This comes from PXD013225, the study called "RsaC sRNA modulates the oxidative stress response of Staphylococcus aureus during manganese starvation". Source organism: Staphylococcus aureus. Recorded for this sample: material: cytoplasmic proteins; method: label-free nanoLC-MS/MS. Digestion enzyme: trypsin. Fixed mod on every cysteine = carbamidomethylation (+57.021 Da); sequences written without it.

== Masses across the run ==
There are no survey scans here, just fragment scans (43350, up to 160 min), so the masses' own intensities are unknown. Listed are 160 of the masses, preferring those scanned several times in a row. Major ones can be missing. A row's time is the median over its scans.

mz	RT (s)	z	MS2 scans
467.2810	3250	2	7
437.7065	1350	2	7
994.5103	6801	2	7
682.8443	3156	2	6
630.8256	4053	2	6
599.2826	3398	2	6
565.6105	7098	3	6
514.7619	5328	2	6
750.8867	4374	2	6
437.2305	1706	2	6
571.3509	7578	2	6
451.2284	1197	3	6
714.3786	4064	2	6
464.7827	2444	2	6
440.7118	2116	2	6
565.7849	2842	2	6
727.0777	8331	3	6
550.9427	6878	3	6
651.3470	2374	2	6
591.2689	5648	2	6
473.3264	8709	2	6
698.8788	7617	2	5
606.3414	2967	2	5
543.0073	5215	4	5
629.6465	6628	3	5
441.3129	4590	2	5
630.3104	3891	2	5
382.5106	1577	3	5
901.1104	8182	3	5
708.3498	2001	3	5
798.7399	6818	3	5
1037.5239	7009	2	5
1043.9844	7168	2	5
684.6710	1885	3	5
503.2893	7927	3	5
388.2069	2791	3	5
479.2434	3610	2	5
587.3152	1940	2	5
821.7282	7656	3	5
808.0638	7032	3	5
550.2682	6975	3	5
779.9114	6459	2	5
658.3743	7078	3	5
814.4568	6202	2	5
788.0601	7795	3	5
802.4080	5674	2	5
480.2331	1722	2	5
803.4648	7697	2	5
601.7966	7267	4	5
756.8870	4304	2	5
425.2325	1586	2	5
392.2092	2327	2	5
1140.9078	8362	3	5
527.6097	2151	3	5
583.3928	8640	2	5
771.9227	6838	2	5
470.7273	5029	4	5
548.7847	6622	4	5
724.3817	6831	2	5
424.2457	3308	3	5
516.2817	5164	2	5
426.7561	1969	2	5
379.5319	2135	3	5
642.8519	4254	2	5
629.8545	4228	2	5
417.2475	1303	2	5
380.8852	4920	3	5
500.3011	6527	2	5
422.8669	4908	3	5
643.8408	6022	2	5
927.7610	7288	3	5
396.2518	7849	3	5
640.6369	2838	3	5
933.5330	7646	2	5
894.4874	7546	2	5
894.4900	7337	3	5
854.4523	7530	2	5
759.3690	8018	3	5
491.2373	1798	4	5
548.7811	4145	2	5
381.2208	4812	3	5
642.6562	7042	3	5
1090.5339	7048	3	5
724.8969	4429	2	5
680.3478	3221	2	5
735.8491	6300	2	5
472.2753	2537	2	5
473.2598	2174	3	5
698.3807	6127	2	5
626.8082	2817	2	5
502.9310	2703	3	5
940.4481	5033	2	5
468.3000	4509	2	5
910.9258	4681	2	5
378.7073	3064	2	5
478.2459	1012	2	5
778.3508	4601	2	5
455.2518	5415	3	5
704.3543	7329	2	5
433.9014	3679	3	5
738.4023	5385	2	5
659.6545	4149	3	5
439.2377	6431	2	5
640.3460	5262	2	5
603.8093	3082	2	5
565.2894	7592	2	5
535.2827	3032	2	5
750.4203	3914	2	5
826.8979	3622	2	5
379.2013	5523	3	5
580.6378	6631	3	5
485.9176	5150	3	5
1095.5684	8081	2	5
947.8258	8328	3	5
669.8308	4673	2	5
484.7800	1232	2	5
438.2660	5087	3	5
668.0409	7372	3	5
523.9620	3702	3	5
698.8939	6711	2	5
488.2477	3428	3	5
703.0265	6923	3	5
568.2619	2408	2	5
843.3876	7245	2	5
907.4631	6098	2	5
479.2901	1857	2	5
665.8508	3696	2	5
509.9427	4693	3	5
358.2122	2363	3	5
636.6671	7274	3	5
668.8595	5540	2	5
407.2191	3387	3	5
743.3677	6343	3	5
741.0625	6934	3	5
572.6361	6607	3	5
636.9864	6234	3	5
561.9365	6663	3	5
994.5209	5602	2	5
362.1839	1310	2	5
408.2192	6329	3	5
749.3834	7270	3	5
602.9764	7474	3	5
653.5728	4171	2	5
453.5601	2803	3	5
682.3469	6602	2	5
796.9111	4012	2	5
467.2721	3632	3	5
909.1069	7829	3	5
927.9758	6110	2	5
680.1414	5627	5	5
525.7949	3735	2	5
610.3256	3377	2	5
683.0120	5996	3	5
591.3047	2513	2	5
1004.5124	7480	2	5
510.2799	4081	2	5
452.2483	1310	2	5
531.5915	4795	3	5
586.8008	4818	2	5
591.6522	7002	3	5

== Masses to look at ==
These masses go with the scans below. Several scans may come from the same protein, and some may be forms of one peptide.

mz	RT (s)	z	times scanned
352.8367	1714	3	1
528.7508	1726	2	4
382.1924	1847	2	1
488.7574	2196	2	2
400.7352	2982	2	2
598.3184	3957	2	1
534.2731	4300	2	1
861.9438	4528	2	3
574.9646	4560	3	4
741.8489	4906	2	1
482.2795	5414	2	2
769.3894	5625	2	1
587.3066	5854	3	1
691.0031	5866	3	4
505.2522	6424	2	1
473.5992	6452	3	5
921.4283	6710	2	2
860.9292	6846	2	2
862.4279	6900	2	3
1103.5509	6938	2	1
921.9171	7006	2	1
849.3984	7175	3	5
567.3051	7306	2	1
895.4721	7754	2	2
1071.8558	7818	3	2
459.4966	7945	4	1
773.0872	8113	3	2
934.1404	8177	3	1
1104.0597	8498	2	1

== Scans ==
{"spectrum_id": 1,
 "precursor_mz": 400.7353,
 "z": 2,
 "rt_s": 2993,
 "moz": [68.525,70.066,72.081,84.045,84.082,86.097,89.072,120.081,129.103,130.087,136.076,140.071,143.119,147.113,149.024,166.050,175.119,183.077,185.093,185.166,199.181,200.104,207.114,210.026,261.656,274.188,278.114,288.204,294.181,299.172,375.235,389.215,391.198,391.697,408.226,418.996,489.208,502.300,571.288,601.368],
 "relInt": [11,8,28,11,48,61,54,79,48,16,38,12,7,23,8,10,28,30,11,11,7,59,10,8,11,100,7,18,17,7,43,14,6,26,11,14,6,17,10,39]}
Sequences that fit: {"AQVIDVR": "99%"}
Peak identities: 274.188 y2 | 86.097 immonium L/I | 200.104 b2 | 601.368 y5 | 183.077 b2-NH3 | 72.081 immonium V | 175.119 y1 | 502.300 y4 | 389.215 y3 | 84.045 immonium Q-NH3 | 299.172 b3

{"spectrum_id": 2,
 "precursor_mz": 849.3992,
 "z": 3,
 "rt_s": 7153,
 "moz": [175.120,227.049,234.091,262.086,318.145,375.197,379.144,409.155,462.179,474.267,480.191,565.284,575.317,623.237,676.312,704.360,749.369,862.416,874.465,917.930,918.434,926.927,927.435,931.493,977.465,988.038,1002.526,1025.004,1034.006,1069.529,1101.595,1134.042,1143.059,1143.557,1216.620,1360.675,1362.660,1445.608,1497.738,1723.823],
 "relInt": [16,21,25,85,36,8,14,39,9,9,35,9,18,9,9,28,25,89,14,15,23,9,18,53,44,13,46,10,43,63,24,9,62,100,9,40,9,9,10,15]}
Sequences that fit: {"TCFALTEPEHGSDVAGGLETVAER": "99%"}
Peak identities: 1143.557 y22(2+)+i | 862.416 y17(2+) | 262.086 b2 | 1069.529 y21(2+) | 1143.059 y22(2+) | 931.493 y9 | 1002.526 y10 | 977.465 y19(2+) | 1034.006 y20(2+) | 1360.675 y14 | 409.155 b3 | 480.191 b4 | 704.360 y6 | 749.369 y15(2+) | 234.091 a2 | 1101.595 y11 | 918.434 y18-NH3(2+) | 575.317 y5 | 175.120 y1 | 1723.823 y17 | 917.930 y18-H2O(2+) | 874.465 y8 | 379.144 int CFA | 1497.738 y15 | 1025.004 y20-H2O(2+) | 1216.620 y12 | 1134.042 y22-H2O(2+) | 1445.608 b13 | 676.312 b6-H2O | 474.267 y4 | 462.179 b4-H2O | 375.197 y3

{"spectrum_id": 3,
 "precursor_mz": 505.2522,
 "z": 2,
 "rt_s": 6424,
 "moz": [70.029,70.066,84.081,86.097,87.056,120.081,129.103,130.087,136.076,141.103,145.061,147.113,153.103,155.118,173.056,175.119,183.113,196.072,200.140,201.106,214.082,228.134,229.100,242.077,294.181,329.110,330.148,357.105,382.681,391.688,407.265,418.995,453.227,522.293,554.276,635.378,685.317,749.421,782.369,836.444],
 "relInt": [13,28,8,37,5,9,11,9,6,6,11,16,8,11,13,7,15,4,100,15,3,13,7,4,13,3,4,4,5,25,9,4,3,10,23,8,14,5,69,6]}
Sequences that fit: {"NIPMTMFR": "99%"}
Peak identities: 200.140 a2 | 782.369 y6 | 86.097 immonium L/I | 70.066 immonium P | 391.688 y6(2+) | 554.276 y4 | 201.106 int PM-CO | 685.317 y5 | 228.134 b2 | 120.081 immonium F | 229.100 int PM | 175.119 y1 | 382.681 y6-H2O(2+) | 87.056 a1 | 330.148 int PMT | 453.227 y3

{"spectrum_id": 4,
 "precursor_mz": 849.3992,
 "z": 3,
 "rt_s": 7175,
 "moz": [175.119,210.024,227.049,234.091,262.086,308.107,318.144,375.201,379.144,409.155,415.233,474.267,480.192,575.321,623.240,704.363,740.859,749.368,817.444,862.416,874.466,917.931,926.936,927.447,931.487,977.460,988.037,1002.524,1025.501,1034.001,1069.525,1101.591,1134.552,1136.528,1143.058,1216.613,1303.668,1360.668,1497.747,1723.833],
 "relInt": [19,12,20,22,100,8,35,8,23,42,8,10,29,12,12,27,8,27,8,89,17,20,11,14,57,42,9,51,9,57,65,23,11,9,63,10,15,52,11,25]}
The same precursor as scan 2 and at about the same time. Recurring here: that scan's y15, y15(2+), y17, y17(2+), y19(2+), y20(2+), y21(2+) and y22(2+).
Sequences that fit: {"TCFALTEPEHGSDVAGGLETVAER": "99%"}
Peak identities: 262.086 b2 | 862.416 y17(2+) | 1069.525 y21(2+) | 1143.058 y22(2+) | 1034.001 y20(2+) | 931.487 y9 | 1360.668 y14 | 1002.524 y10 | 409.155 b3 | 977.460 y19(2+) | 480.192 b4 | 704.363 y6 | 749.368 y15(2+) | 1723.833 y17 | 379.144 int CFA | 1101.591 y11 | 234.091 a2 | 917.931 y18-H2O(2+) | 175.119 y1 | 874.466 y8 | 1303.668 y13 | 575.321 y5 | 623.240 int PEHGSD | 1497.747 y15 | 926.936 y18(2+) | 1134.552 y22-NH3(2+) | 474.267 y4 | 1216.613 y12 | 1025.501 y20-NH3(2+) | 308.107 int CF | 817.444 y7 | 740.859 y15-NH3(2+) | 375.201 y3

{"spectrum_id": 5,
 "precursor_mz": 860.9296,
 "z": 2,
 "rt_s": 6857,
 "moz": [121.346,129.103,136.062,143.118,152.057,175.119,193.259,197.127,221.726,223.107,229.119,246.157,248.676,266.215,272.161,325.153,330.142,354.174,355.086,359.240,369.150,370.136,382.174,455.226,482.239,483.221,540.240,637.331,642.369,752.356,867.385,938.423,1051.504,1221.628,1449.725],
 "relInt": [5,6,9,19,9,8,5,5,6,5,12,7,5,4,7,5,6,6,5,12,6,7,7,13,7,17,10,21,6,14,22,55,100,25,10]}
Sequences that fit: {"GITGGNGILADDYDIAR": "99%"}
Peak identities: 1051.504 y9 | 938.423 y8 | 867.385 y7 | 637.331 y5 | 143.118 a2 | 483.221 b6-NH3 | 752.356 y6 | 359.240 y3 | 229.119 int DI | 540.240 b7-NH3 | 175.119 y1 | 482.239 b6-H2O | 246.157 y2 | 272.161 b3 | 330.142 int TGGN

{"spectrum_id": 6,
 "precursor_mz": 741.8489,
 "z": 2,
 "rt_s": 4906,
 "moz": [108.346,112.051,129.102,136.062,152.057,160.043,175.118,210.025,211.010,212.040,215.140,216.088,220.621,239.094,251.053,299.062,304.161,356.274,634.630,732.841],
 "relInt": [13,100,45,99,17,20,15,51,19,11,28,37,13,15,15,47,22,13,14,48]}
Sequences that fit: unknown

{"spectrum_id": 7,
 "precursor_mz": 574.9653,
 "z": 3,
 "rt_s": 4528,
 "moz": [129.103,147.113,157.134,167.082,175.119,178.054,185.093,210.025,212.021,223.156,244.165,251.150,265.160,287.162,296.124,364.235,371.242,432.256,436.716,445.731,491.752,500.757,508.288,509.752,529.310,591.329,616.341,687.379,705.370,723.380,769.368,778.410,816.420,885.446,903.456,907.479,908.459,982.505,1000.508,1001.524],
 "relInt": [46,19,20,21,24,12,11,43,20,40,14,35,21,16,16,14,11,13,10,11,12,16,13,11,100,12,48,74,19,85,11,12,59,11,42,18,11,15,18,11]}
Sequences that fit: {"HIIGSTNPSEASPGSIR": "99%"}
Peak identities: 529.310 y5 | 723.380 b7 | 687.379 y7 | 816.420 y8 | 616.341 y6 | 903.456 y9 | 223.156 a2 | 251.150 b2 | 175.119 y1 | 265.160 y5(2+) | 167.082 int PS-H2O | 705.370 b7-H2O | 1000.508 y10 | 500.757 y10(2+) | 982.505 y10-H2O | 364.235 b3 | 432.256 y4 | 508.288 b5 | 591.329 b6-H2O | 491.752 y10-H2O(2+) | 885.446 y9-H2O | 185.093 int PS | 509.752 b10-H2O(2+)

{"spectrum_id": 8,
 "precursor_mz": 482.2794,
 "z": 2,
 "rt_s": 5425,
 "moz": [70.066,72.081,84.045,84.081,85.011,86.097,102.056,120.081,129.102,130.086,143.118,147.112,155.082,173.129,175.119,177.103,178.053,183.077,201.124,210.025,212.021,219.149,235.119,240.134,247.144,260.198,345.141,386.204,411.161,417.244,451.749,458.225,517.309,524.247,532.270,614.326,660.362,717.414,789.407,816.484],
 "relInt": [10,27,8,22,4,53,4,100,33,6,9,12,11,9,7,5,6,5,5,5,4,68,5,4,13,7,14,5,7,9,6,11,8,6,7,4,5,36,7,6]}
Sequences that fit: {"FVTNELLK": "98%"}
Peak identities: 120.081 immonium F | 219.149 a2 | 86.097 immonium L/I | 717.414 y6 | 129.102 y1-H2O | 72.081 immonium V | 84.081 immonium K-NH3 | 345.141 int TNE | 247.144 b2 | 147.112 y1 | 458.225 int TNEL | 173.129 int VT-CO | 84.045 immonium E-H2O | 260.198 y2 | 816.484 y7 | 130.086 y1-NH3 | 201.124 int VT | 102.056 immonium E

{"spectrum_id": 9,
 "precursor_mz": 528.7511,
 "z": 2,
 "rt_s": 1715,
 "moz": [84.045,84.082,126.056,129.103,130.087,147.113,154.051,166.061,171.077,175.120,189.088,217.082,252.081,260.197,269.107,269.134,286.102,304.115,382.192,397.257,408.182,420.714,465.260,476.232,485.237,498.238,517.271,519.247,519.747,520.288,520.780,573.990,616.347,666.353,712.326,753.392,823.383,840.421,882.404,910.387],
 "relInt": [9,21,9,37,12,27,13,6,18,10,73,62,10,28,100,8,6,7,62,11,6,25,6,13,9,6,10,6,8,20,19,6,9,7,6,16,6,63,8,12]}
Sequences that fit: {"SESSSRFEK": "99%"}
Peak identities: 189.088 a2 | 840.421 y7 | 217.082 b2 | 129.103 y1-H2O | 147.113 y1 | 420.714 y7(2+) | 84.082 immonium K-NH3 | 753.392 y6 | 476.232 y8-H2O(2+) | 130.087 y1-NH3 | 910.387 b8 | 84.045 immonium E-H2O | 485.237 y8(2+) | 519.747 parent-H2O(2+) | 666.353 y5 | 304.115 b3 | 286.102 b3-H2O

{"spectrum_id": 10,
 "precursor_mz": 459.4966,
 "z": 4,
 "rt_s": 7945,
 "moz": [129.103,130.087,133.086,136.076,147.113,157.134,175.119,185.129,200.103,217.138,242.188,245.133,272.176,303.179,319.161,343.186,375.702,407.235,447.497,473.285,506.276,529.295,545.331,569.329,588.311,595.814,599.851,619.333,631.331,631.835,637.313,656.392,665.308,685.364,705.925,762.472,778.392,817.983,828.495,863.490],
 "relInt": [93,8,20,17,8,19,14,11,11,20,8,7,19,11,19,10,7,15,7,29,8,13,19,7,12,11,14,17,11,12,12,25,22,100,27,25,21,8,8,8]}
Sequences that fit: {"MERTFLMIKPDAVQR": "99%"}
Peak identities: 685.364 y6 | 473.285 y4 | 665.308 b5 | 778.392 b6 | 407.235 y7(2+) | 175.119 y1 | 529.295 y9(2+) | 588.311 y5 | 637.313 a5 | 303.179 y2 | 343.186 y6(2+)

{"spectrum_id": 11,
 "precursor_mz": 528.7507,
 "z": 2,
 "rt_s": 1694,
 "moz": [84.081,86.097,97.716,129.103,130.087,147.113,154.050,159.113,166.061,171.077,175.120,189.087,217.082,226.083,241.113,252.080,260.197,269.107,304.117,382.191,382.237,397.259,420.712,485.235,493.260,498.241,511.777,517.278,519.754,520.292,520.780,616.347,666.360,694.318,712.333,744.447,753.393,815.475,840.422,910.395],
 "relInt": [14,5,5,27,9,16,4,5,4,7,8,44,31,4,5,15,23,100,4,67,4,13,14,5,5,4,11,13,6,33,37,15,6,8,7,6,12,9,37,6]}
Same precursor as scan 9 and at about the same time. The peaks in common include scan 9's b3, b8, y1, y5, y6, y7, y7(2+) and y8(2+).
Sequences that fit: {"SESSSRFEK": "99%"}
Peak identities: 189.087 a2 | 840.422 y7 | 217.082 b2 | 129.103 y1-H2O | 147.113 y1 | 420.712 y7(2+) | 84.081 immonium K-NH3 | 753.393 y6 | 130.087 y1-NH3 | 910.395 b8 | 519.754 parent-H2O(2+) | 666.360 y5 | 485.235 y8(2+) | 304.117 b3

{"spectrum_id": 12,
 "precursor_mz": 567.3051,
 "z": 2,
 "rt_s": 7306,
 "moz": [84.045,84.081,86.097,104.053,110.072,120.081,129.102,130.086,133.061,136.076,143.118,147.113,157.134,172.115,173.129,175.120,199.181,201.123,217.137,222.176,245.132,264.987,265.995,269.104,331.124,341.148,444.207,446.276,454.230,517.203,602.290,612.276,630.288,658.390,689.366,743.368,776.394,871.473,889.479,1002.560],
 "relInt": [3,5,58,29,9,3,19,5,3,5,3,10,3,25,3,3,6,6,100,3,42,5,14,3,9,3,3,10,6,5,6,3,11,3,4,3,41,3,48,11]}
Sequences that fit: {"MLISNEWLK": "99%"}
Peak identities: 217.137 a2 | 86.097 immonium L/I | 889.479 y7 | 245.132 b2 | 776.394 y6 | 104.053 immonium M | 129.102 y1-H2O | 1002.560 y8 | 446.276 y3 | 147.113 y1 | 331.124 int SNE | 201.123 int IS | 517.203 int SNEW | 84.081 immonium K-NH3 | 130.086 y1-NH3 | 689.366 y5 | 173.129 int IS-CO | 444.207 int ISNE | 84.045 immonium E-H2O | 871.473 y7-H2O

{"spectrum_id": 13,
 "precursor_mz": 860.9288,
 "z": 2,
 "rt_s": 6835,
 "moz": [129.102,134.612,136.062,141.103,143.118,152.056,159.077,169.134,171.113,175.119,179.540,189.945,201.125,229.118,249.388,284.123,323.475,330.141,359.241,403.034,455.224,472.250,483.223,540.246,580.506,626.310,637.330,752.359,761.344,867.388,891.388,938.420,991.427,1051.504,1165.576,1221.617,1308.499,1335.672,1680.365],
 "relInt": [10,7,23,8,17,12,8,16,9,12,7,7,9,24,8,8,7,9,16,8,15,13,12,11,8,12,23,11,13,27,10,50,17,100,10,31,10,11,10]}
The same precursor as scan 5 and at about the same time. The peaks in common include that scan's y1, y3, y5, y6, y7, y8 and y9.
Sequences that fit: {"GITGGNGILADDYDIAR": "99%"}
Peak identities: 1051.504 y9 | 938.420 y8 | 1221.617 y11 | 867.388 y7 | 229.118 int DI | 637.330 y5 | 143.118 a2 | 359.241 y3 | 483.223 b6-NH3 | 175.119 y1 | 540.246 b7-NH3 | 1335.672 y12 | 752.359 y6 | 171.113 b2 | 201.125 int DI-CO | 330.141 int TGGN | 159.077 int TG

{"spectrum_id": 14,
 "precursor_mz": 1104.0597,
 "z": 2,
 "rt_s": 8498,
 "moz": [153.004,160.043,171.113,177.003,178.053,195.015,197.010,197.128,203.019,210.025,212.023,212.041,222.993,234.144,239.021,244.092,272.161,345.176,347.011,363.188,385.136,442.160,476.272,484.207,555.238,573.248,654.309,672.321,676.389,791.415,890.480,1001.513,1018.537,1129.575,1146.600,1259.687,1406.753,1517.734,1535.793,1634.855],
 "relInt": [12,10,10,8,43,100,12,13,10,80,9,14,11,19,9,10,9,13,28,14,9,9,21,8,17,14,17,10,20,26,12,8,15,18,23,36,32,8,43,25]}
Sequences that fit: {"GLTDGEVEFLQQVDSLLESK": "99%"}
Peak identities: 1535.793 y13 | 1259.687 y11 | 1406.753 y12 | 791.415 y7 | 1634.855 y14 | 1146.600 y10 | 476.272 y4 | 676.389 y6 | 234.144 y2 | 1129.575 y10-NH3 | 654.309 b7-H2O | 555.238 b6-H2O | 1018.537 y9 | 363.188 y3 | 573.248 b6 | 345.176 y3-H2O | 890.480 y8 | 672.321 b7 | 171.113 b2 | 272.161 b3 | 1001.513 y9-NH3

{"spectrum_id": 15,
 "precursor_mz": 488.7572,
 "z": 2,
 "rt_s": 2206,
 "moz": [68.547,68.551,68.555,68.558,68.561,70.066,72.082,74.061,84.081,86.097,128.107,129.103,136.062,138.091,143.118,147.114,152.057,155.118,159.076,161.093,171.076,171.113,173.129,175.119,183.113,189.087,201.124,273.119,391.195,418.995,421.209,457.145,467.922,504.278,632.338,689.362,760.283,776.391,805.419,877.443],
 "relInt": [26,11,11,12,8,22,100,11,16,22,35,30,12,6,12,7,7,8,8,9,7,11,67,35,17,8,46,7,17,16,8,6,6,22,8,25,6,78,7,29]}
Sequences that fit: {"VTSGQLTDR": "99%"}
Peak identities: 72.082 immonium V | 776.391 y7 | 173.129 a2 | 201.124 b2 | 175.119 y1 | 877.443 y8 | 689.362 y6 | 86.097 immonium L/I | 504.278 y4 | 183.113 b2-H2O | 391.195 y3 | 74.061 immonium T | 161.093 int TS-CO | 189.087 int TS | 632.338 y5 | 273.119 y2-NH3 | 171.076 int TS-H2O

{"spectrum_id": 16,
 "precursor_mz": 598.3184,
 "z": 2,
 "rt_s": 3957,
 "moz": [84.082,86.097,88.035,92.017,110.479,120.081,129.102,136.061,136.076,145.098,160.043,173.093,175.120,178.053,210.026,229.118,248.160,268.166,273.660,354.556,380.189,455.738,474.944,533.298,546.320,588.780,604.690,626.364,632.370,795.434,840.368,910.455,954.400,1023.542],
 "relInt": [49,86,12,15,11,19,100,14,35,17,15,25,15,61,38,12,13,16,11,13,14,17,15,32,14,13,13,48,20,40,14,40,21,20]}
Sequences that fit: {"ATLDYVTERK": "99%"}
Peak identities: 129.102 y1-H2O | 86.097 immonium L/I | 84.082 immonium K-NH3 | 910.455 y7 | 795.434 y6 | 136.076 immonium Y | 533.298 y4 | 173.093 b2 | 1023.542 y8 | 632.370 y5 | 145.098 a2 | 455.738 y7(2+) | 268.166 b3-H2O

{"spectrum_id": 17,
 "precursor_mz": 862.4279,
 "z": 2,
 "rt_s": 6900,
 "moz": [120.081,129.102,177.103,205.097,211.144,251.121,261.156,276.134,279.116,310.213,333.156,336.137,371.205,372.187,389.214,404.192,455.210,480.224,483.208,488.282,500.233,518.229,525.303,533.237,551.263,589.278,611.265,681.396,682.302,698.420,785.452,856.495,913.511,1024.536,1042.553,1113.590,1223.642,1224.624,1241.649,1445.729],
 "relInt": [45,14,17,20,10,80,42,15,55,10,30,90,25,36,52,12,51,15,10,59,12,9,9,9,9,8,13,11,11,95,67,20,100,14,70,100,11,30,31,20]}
Sequences that fit: {"MFGFQAEGASPIVQNK": "99%"}
Peak identities: 1113.590 y11 | 913.511 y9 | 698.420 y6 | 336.137 b3 | 251.121 a2 | 1042.553 y10 | 785.452 y7 | 488.282 y4 | 279.116 b2 | 389.214 y3 | 455.210 a4 | 120.081 immonium F | 261.156 y2 | 372.187 y3-NH3 | 1241.649 y12 | 333.156 int GFQ | 1224.624 y12-NH3 | 371.205 y3-H2O | 856.495 y8 | 1445.729 y14 | 205.097 int FG | 177.103 int FG-CO | 276.134 int FQ | 480.224 int FGFQ | 1024.536 y10-H2O | 129.102 y1-H2O | 611.265 b5 | 404.192 int GFQA | 681.396 y6-NH3 | 1223.642 y12-H2O | 682.302 b6 | 483.208 b4 | 211.144 int PI | 310.213 int PIV

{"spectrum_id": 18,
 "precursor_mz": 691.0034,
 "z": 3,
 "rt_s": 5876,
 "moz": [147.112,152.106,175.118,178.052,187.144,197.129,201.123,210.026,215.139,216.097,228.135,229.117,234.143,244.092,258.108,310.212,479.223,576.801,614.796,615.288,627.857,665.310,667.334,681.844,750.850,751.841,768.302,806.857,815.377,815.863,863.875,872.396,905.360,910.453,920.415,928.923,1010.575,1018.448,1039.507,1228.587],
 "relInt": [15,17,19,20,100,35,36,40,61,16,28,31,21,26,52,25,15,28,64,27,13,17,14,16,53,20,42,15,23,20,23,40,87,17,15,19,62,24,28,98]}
Sequences that fit: {"LTLNEGNTPLIHCENMSK": "99%"}
Peak identities: 187.144 a2 | 1228.587 y10 | 905.360 y7 | 614.796 y10(2+) | 215.139 b2 | 750.850 y13(2+) | 768.302 y6 | 872.396 y15(2+) | 197.129 b2-H2O | 228.135 int LN | 244.092 int NE | 310.212 b3-H2O | 1018.448 y8 | 815.377 y14(2+) | 863.875 y15-NH3(2+) | 234.143 y2 | 928.923 y16(2+) | 665.310 y11(2+) | 216.097 int NT | 147.112 y1 | 806.857 y14-NH3(2+) | 920.415 y16-NH3(2+) | 479.223 y4

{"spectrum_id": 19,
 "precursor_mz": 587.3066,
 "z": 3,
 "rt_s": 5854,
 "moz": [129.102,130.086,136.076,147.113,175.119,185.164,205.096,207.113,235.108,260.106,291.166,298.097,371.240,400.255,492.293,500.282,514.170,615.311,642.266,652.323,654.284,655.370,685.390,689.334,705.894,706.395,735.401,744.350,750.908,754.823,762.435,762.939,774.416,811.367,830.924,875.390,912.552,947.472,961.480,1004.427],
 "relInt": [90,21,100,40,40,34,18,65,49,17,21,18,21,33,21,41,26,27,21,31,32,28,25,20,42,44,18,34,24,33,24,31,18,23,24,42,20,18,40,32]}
Sequences that fit: {"VCMDQTIVKVPDQVK": "90%"}
Peak identities: 129.102 y1-H2O | 147.113 y1 | 685.390 y6 | 750.908 y13(2+) | 830.924 y14(2+) | 130.086 y1-NH3 | 912.552 y8 | 260.106 b2
Probably co-isolated: HCSEKIEMEDEPVR (3+), giving 175.119 y1 | 298.097 b2 | 371.240 y3 | 500.282 y4 | 514.170 b4 | 615.311 y5 | 642.266 b5 | 744.350 y6 | 875.390 y7

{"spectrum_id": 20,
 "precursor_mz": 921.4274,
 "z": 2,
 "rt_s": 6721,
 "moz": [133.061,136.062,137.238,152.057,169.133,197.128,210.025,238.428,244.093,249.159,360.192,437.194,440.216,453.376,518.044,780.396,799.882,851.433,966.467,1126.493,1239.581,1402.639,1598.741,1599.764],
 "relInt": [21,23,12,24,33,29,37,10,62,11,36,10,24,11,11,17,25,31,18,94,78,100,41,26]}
Sequences that fit: {"DQPVYLCDANGIASYR": "90%"}
Peak identities: 1402.639 y12 | 1126.493 y10 | 1239.581 y11 | 244.093 b2 | 1598.741 y14 | 360.192 int PVY | 169.133 int PV-CO | 851.433 y8 | 197.128 int PV | 799.882 y14(2+) | 440.216 b4 | 966.467 y9 | 780.396 y7

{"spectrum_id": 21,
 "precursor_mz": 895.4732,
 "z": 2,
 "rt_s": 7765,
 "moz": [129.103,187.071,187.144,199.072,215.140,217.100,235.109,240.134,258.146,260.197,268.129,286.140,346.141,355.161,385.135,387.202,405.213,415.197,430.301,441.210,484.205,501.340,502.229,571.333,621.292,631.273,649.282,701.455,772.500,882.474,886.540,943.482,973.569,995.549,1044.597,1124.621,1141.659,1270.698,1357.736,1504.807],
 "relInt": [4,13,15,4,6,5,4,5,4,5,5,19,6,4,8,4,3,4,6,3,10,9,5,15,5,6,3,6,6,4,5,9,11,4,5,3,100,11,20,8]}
Sequences that fit: {"EGVFSEPASNASIAGLIK": "99%"}
Peak identities: 1141.659 y12 | 1357.736 y14 | 286.140 b3 | 571.333 y12(2+) | 187.071 b2 | 1270.698 y13 | 973.569 y10 | 501.340 y5 | 1504.807 y15 | 772.500 y8 | 631.273 b6-H2O | 701.455 y7 | 430.301 y4 | 886.540 y9 | 1044.597 y11 | 260.197 y2 | 502.229 b5-H2O | 217.100 int FS-H2O | 268.129 b3-H2O | 621.292 a6 | 235.109 int FS | 415.197 b4-H2O | 258.146 a3 | 129.103 y1-H2O | 1124.621 y12-NH3 | 649.282 b6 | 441.210 int PASNA

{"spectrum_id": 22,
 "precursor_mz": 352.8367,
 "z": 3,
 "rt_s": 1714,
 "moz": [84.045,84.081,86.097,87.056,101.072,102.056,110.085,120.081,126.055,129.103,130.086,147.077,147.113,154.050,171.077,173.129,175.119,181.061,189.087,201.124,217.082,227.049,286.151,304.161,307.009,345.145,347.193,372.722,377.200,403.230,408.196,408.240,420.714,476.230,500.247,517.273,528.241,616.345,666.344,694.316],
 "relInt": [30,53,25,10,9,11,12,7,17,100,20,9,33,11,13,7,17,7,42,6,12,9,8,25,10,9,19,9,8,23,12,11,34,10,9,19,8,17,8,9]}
Same neutral mass as scan 9, in a different charge state and at about the same time. Recurring here: scan 9's b2, y1 and y7(2+).
Sequences that fit: {"SESSSRFEK": "99%"}
Peak identities: 129.103 y1-H2O | 84.081 immonium K-NH3 | 189.087 a2 | 420.714 y7(2+) | 147.113 y1 | 84.045 immonium E-H2O | 130.086 y1-NH3 | 217.082 b2 | 102.056 immonium E | 476.230 y8-H2O(2+) | 377.200 y6(2+) | 120.081 immonium F

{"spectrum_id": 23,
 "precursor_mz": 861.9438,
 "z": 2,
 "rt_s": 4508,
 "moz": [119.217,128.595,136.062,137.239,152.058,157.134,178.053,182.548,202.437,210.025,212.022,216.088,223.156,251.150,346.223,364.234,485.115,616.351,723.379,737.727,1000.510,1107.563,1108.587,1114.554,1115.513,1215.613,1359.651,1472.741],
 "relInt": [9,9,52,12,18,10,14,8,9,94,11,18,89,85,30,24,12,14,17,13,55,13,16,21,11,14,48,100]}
The same neutral mass as scan 7, at another charge and at about the same time. Shared peaks include scan 7's b2, b3, b7, y6 and y10.
Sequences that fit: {"HIIGSTNPSEASPGSIR": "90%"}
Peak identities: 1472.741 y15 | 223.156 a2 | 251.150 b2 | 1000.510 y10 | 1359.651 y14 | 346.223 b3-H2O | 364.234 b3 | 1114.554 y11 | 723.379 b7 | 1215.613 y12 | 616.351 y6 | 1107.563 b11

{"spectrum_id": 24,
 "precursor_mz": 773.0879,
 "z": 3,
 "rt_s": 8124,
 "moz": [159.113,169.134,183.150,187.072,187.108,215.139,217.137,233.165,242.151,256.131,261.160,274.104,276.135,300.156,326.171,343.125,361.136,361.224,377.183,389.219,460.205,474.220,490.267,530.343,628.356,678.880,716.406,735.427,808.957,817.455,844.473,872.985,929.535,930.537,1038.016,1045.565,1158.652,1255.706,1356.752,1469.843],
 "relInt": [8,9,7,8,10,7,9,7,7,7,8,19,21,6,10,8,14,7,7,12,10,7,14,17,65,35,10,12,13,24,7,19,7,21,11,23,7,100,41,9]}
Sequences that fit: {"VSSGELGAFITPIDITADKINR": "99%"}
Peak identities: 1255.706 y11 | 628.356 y11(2+) | 1356.752 y12 | 678.880 y12(2+) | 817.455 y7 | 1045.565 y9 | 930.537 y8 | 276.135 int GAF | 872.985 y16(2+) | 274.104 int SGE | 530.343 y4 | 361.136 int SSGE | 808.957 y14(2+) | 389.219 int LGAF | 735.427 y13(2+) | 716.406 y6 | 460.205 b5 | 326.171 int PID | 187.108 b2 | 1469.843 y13 | 159.113 a2 | 187.072 int GE | 261.160 int FI | 1158.652 y10 | 215.139 int IT | 233.165 int FI-CO | 929.535 y17(2+) | 242.151 int LGA | 256.131 b3-H2O | 844.473 y15(2+) | 300.156 int GEL

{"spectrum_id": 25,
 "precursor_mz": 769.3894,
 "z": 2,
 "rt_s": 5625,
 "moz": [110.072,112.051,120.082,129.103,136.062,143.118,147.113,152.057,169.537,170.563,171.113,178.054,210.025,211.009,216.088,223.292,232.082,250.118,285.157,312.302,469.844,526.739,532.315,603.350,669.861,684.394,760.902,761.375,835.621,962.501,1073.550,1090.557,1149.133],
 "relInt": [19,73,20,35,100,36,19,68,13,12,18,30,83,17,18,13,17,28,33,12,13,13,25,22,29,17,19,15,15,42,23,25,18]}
Sequences that fit: {"GINYQMEVASAQVK": "99%"}
Peak identities: 962.501 y9 | 143.118 a2 | 129.103 y1-H2O | 285.157 b3 | 532.315 y5 | 1090.557 y10 | 1073.550 y10-NH3 | 603.350 y6 | 147.113 y1 | 171.113 b2

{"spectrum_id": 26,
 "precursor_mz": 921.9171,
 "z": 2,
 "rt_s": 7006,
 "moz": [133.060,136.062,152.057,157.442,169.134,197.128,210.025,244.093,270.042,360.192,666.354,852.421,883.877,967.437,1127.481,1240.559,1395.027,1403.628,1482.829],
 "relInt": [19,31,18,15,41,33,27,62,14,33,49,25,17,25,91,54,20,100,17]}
Relative to scan 20, the neutral mass is about 0.98 Da heavier. Recurring here: that scan's b2. Shifted by that mass: that scan's y8 to 852.421, y9 to 967.437, y10 to 1127.481, y11 to 1240.559, y12 to 1403.628.
Sequences that fit: {"DQPVYLCDAN(+0.98)GIASYR": "90%"}
Peak identities: 1403.628 y12 | 1127.481 y10 | 244.093 b2 | 1240.559 y11 | 666.354 y6 | 169.134 int PV-CO | 360.192 int PVY | 197.128 int PV | 852.421 y8 | 967.437 y9

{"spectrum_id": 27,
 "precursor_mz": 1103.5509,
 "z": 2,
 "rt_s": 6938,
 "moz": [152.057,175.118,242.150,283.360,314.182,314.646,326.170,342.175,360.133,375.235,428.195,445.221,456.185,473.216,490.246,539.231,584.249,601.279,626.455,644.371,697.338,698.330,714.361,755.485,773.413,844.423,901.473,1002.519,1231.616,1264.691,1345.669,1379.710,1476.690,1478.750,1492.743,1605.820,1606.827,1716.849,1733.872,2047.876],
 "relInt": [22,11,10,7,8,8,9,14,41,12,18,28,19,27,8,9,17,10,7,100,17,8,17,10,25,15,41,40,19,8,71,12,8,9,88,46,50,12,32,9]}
Sequences that fit: {"MGGNIQLFNQTTGAEPTASIR": "99%"}
Peak identities: 644.371 y6 | 1492.743 y14 | 1345.669 y13 | 1606.827 y15+i | 1605.820 y15 | 901.473 y9 | 360.133 b4 | 1002.519 y10 | 1733.872 y16 | 445.221 a5 | 473.216 b5 | 773.413 y7 | 456.185 b5-NH3 | 1231.616 y12 | 584.249 b6-NH3 | 697.338 b7-NH3 | 714.361 b7 | 342.175 int GGNI | 375.235 y3 | 1716.849 y16-NH3 | 175.118 y1 | 242.150 int IQ | 601.279 b6

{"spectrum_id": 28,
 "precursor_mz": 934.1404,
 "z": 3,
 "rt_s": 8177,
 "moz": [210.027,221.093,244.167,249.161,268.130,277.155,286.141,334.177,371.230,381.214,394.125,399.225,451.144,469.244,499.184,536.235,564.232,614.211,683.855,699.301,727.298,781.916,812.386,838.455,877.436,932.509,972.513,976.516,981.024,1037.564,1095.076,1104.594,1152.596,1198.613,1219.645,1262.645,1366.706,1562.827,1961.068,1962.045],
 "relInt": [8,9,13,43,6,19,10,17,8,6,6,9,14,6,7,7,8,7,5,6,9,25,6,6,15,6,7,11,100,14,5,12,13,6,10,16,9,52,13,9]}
Sequences that fit: {"IYGYDDIPSTLPVFDKVTSGQLTDR": "99%"}
Peak identities: 981.024 y18(2+) | 1562.827 y14 | 249.161 a2 | 781.916 y14(2+) | 277.155 b2 | 334.177 b3 | 1262.645 y23(2+) | 877.436 y8 | 1037.564 y19(2+) | 1152.596 y21(2+) | 1961.068 y18 | 1104.594 y10 | 976.516 y9 | 1219.645 y11 | 286.141 int PST | 727.298 b6 | 399.225 int IPST | 1366.706 y12 | 221.093 int YG | 499.184 int YGYD | 972.513 y18-NH3(2+) | 838.455 y15(2+) | 268.130 int PST-H2O | 932.509 y17(2+) | 699.301 a6 | 394.125 int YDD | 683.855 y12(2+) | 1095.076 y20(2+)

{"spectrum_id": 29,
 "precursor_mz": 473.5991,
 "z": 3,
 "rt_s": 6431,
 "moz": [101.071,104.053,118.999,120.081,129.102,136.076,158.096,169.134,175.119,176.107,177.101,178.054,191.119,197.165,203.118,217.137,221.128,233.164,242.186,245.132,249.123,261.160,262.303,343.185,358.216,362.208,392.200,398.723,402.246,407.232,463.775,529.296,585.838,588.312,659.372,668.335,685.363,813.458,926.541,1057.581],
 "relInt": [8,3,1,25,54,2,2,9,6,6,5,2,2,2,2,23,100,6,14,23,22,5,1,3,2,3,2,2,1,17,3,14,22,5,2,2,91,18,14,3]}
Against scan 10, this peptide measures about 416.18 Da lighter. Shared peaks include scan 10's y1, y5, y6, y6(2+), y7(2+) and y9(2+). Shifted by that mass: that scan's b5 to 249.123 (b2 here), b6 to 362.208 (b3 here).
Sequences that fit: {"TFLMIKPDAVQR": "99%"}
Peak identities: 221.128 a2 | 685.363 y6 | 120.081 immonium F | 217.137 int LM-CO | 245.132 int LM | 585.838 y10(2+) | 249.123 b2 | 813.458 y7 | 407.232 y7(2+) | 926.541 y8 | 529.296 y9(2+) | 242.186 int IK | 101.071 immonium Q | 233.164 int FL-CO | 175.119 y1 | 588.312 y5 | 261.160 int FL | 343.185 y6(2+) | 463.775 y8(2+) | 362.208 b3 | 1057.581 y9 | 104.053 immonium M | 392.200 int FLM | 398.723 y7-NH3(2+) | 358.216 int LMI | 668.335 y6-NH3 | 659.372 y11(2+) | 402.246 y3

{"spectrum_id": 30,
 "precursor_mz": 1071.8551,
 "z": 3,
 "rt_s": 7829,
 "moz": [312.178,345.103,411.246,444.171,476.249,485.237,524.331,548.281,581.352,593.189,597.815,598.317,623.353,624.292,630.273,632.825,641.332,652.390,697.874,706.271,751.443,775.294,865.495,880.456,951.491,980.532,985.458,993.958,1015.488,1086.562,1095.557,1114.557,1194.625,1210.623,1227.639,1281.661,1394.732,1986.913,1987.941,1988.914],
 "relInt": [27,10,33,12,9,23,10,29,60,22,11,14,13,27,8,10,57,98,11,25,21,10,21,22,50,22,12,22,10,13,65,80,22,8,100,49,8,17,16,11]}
Sequences that fit: unknown

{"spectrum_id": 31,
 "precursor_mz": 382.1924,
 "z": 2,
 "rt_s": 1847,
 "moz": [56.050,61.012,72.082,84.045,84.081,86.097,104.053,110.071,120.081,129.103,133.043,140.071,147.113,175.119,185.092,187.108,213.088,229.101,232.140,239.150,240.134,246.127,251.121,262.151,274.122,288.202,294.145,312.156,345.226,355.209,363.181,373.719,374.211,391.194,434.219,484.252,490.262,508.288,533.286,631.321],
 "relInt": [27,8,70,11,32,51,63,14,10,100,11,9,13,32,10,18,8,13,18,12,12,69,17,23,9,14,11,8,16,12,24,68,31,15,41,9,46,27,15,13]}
Sequences that fit: {"ETVAMGR": "99%"}
Peak identities: 72.082 immonium V | 104.053 immonium M | 434.219 y4 | 175.119 y1 | 363.181 y3 | 232.140 y2 | 533.286 y5 | 84.045 immonium E-H2O | 312.156 b3-H2O | 213.088 b2-H2O

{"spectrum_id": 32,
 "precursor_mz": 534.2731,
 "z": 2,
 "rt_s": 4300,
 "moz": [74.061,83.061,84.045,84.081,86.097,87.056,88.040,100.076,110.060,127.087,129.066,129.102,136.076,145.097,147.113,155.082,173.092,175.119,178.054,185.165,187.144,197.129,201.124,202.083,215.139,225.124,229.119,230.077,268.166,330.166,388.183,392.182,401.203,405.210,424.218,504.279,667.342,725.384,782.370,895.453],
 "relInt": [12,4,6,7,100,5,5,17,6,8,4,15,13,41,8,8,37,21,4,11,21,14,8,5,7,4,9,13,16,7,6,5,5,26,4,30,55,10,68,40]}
Relative to scan 16, the neutral mass is about 128.09 Da lighter. Recurring here: that scan's b2. Shifted by that mass: scan 16's y4 to 405.210 (y3 here), y5 to 504.279 (y4 here), y6 to 667.342 (y5 here), y7 to 782.370 (y6 here), y8 to 895.453 (y7 here).
Sequences that fit: {"ATLDYVTER": "99%"}
Peak identities: 86.097 immonium L/I | 782.370 y6 | 667.342 y5 | 145.097 a2 | 895.453 y7 | 173.092 b2 | 504.279 y4 | 405.210 y3 | 187.144 int TL-CO | 175.119 y1 | 268.166 b3-H2O | 197.129 int TL-H2O | 136.076 immonium Y | 74.061 immonium T | 229.119 int LD | 201.124 int VT | 155.082 b2-H2O | 215.139 int TL | 330.166 int TLD | 388.183 y3-NH3 | 84.045 immonium E-H2O | 401.203 b4 | 392.182 int LDY | 88.040 immonium D

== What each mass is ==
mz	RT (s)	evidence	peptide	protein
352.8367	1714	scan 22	SESSSRFEK	pheT
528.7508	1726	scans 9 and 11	SESSSRFEK	pheT
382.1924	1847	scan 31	ETVAMGR	Glutaryl-CoA dehydrogenase (A0AB37XU80)
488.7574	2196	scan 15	VTSGQLTDR	pheT
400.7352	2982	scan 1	AQVIDVR	yibN
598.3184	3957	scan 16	ATLDYVTERK	Glutaryl-CoA dehydrogenase (A0AB37XU80)
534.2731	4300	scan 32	ATLDYVTER	Glutaryl-CoA dehydrogenase (A0AB37XU80)
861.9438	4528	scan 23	HIIGSTNPSEASPGSIR	ndk
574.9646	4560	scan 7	HIIGSTNPSEASPGSIR	ndk
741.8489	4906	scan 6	no label	-
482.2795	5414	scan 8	FVTNELLK	alr1
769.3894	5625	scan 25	GINYQMEVASAQVK	aroA
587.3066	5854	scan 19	VCMDQTIVKVPDQVK	alr1
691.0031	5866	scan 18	LTLNEGNTPLIHCENMSK	Threonine synthase (A0A6A9GUP0)
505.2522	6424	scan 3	NIPMTMFR	yibN
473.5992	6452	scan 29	TFLMIKPDAVQR	ndk
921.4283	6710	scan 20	DQPVYLCDANGIASYR	yibN
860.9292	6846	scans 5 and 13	GITGGNGILADDYDIAR	Glutaryl-CoA dehydrogenase (A0AB37XU80)
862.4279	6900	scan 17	MFGFQAEGASPIVQNK	Threonine synthase (A0A6A9GUP0)
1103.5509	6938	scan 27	MGGNIQLFNQTTGAEPTASIR	aroA
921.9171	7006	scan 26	DQPVYLCDAN(+0.98)GIASYR	yibN
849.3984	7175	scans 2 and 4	TCFALTEPEHGSDVAGGLETVAER	Glutaryl-CoA dehydrogenase (A0AB37XU80)
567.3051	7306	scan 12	MLISNEWLK	pheT
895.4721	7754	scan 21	EGVFSEPASNASIAGLIK	Threonine synthase (A0A6A9GUP0)
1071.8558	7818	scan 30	no label	-
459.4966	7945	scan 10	MERTFLMIKPDAVQR	ndk
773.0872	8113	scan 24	VSSGELGAFITPIDITADKINR	pheT
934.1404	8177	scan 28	IYGYDDIPSTLPVFDKVTSGQLTDR	pheT
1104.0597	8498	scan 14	GLTDGEVEFLQQVDSLLESK	Glutaryl-CoA dehydrogenase (A0AB37XU80)

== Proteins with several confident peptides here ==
- Scans 1, 3, 20 and 26: 3 peptides of Putative sulfur transferase (yibN, A0A0D1J8D5). These scans cover residues 45-51, 66-73 and 82-97 of its 128 residues.
- Scans 2, 4, 5, 13, 14, 16, 31 and 32: 6 peptides of Glutaryl-CoA dehydrogenase (EIH03_05725, A0AB37XU80). These scans cover residues 23-42, 142-165, 278-287 and 347-370 of its 403 residues.
- Scans 7, 10, 23 and 29: 3 peptides of Nucleoside diphosphate kinase (ndk, P68870). These scans cover residues 1-15 and 86-102 of its 149 residues.
- Scans 8 and 19: 2 peptides of Alanine racemase 1 (alr1, P63479). These scans cover residues 310-324 and 375-382 of its 382 residues.
- Scans 9, 11, 12, 15, 22, 24 and 28: 5 peptides of Phenylalanine--tRNA ligase beta subunit (pheT, Q9AGR3). These scans cover residues 1-9, 362-370, 401-422 and 475-499 of its 800 residues.
- Scans 17, 18 and 21: 3 peptides of Threonine synthase (GAY51_07770, A0A6A9GUP0). These scans cover residues 24-41, 214-229 and 282-299 of its 353 residues.
- Scans 25 and 27: 2 peptides of 3-phosphoshikimate 1-carboxyvinyltransferase (aroA, P63584). These scans cover residues 158-171 and 275-295 of its 432 residues.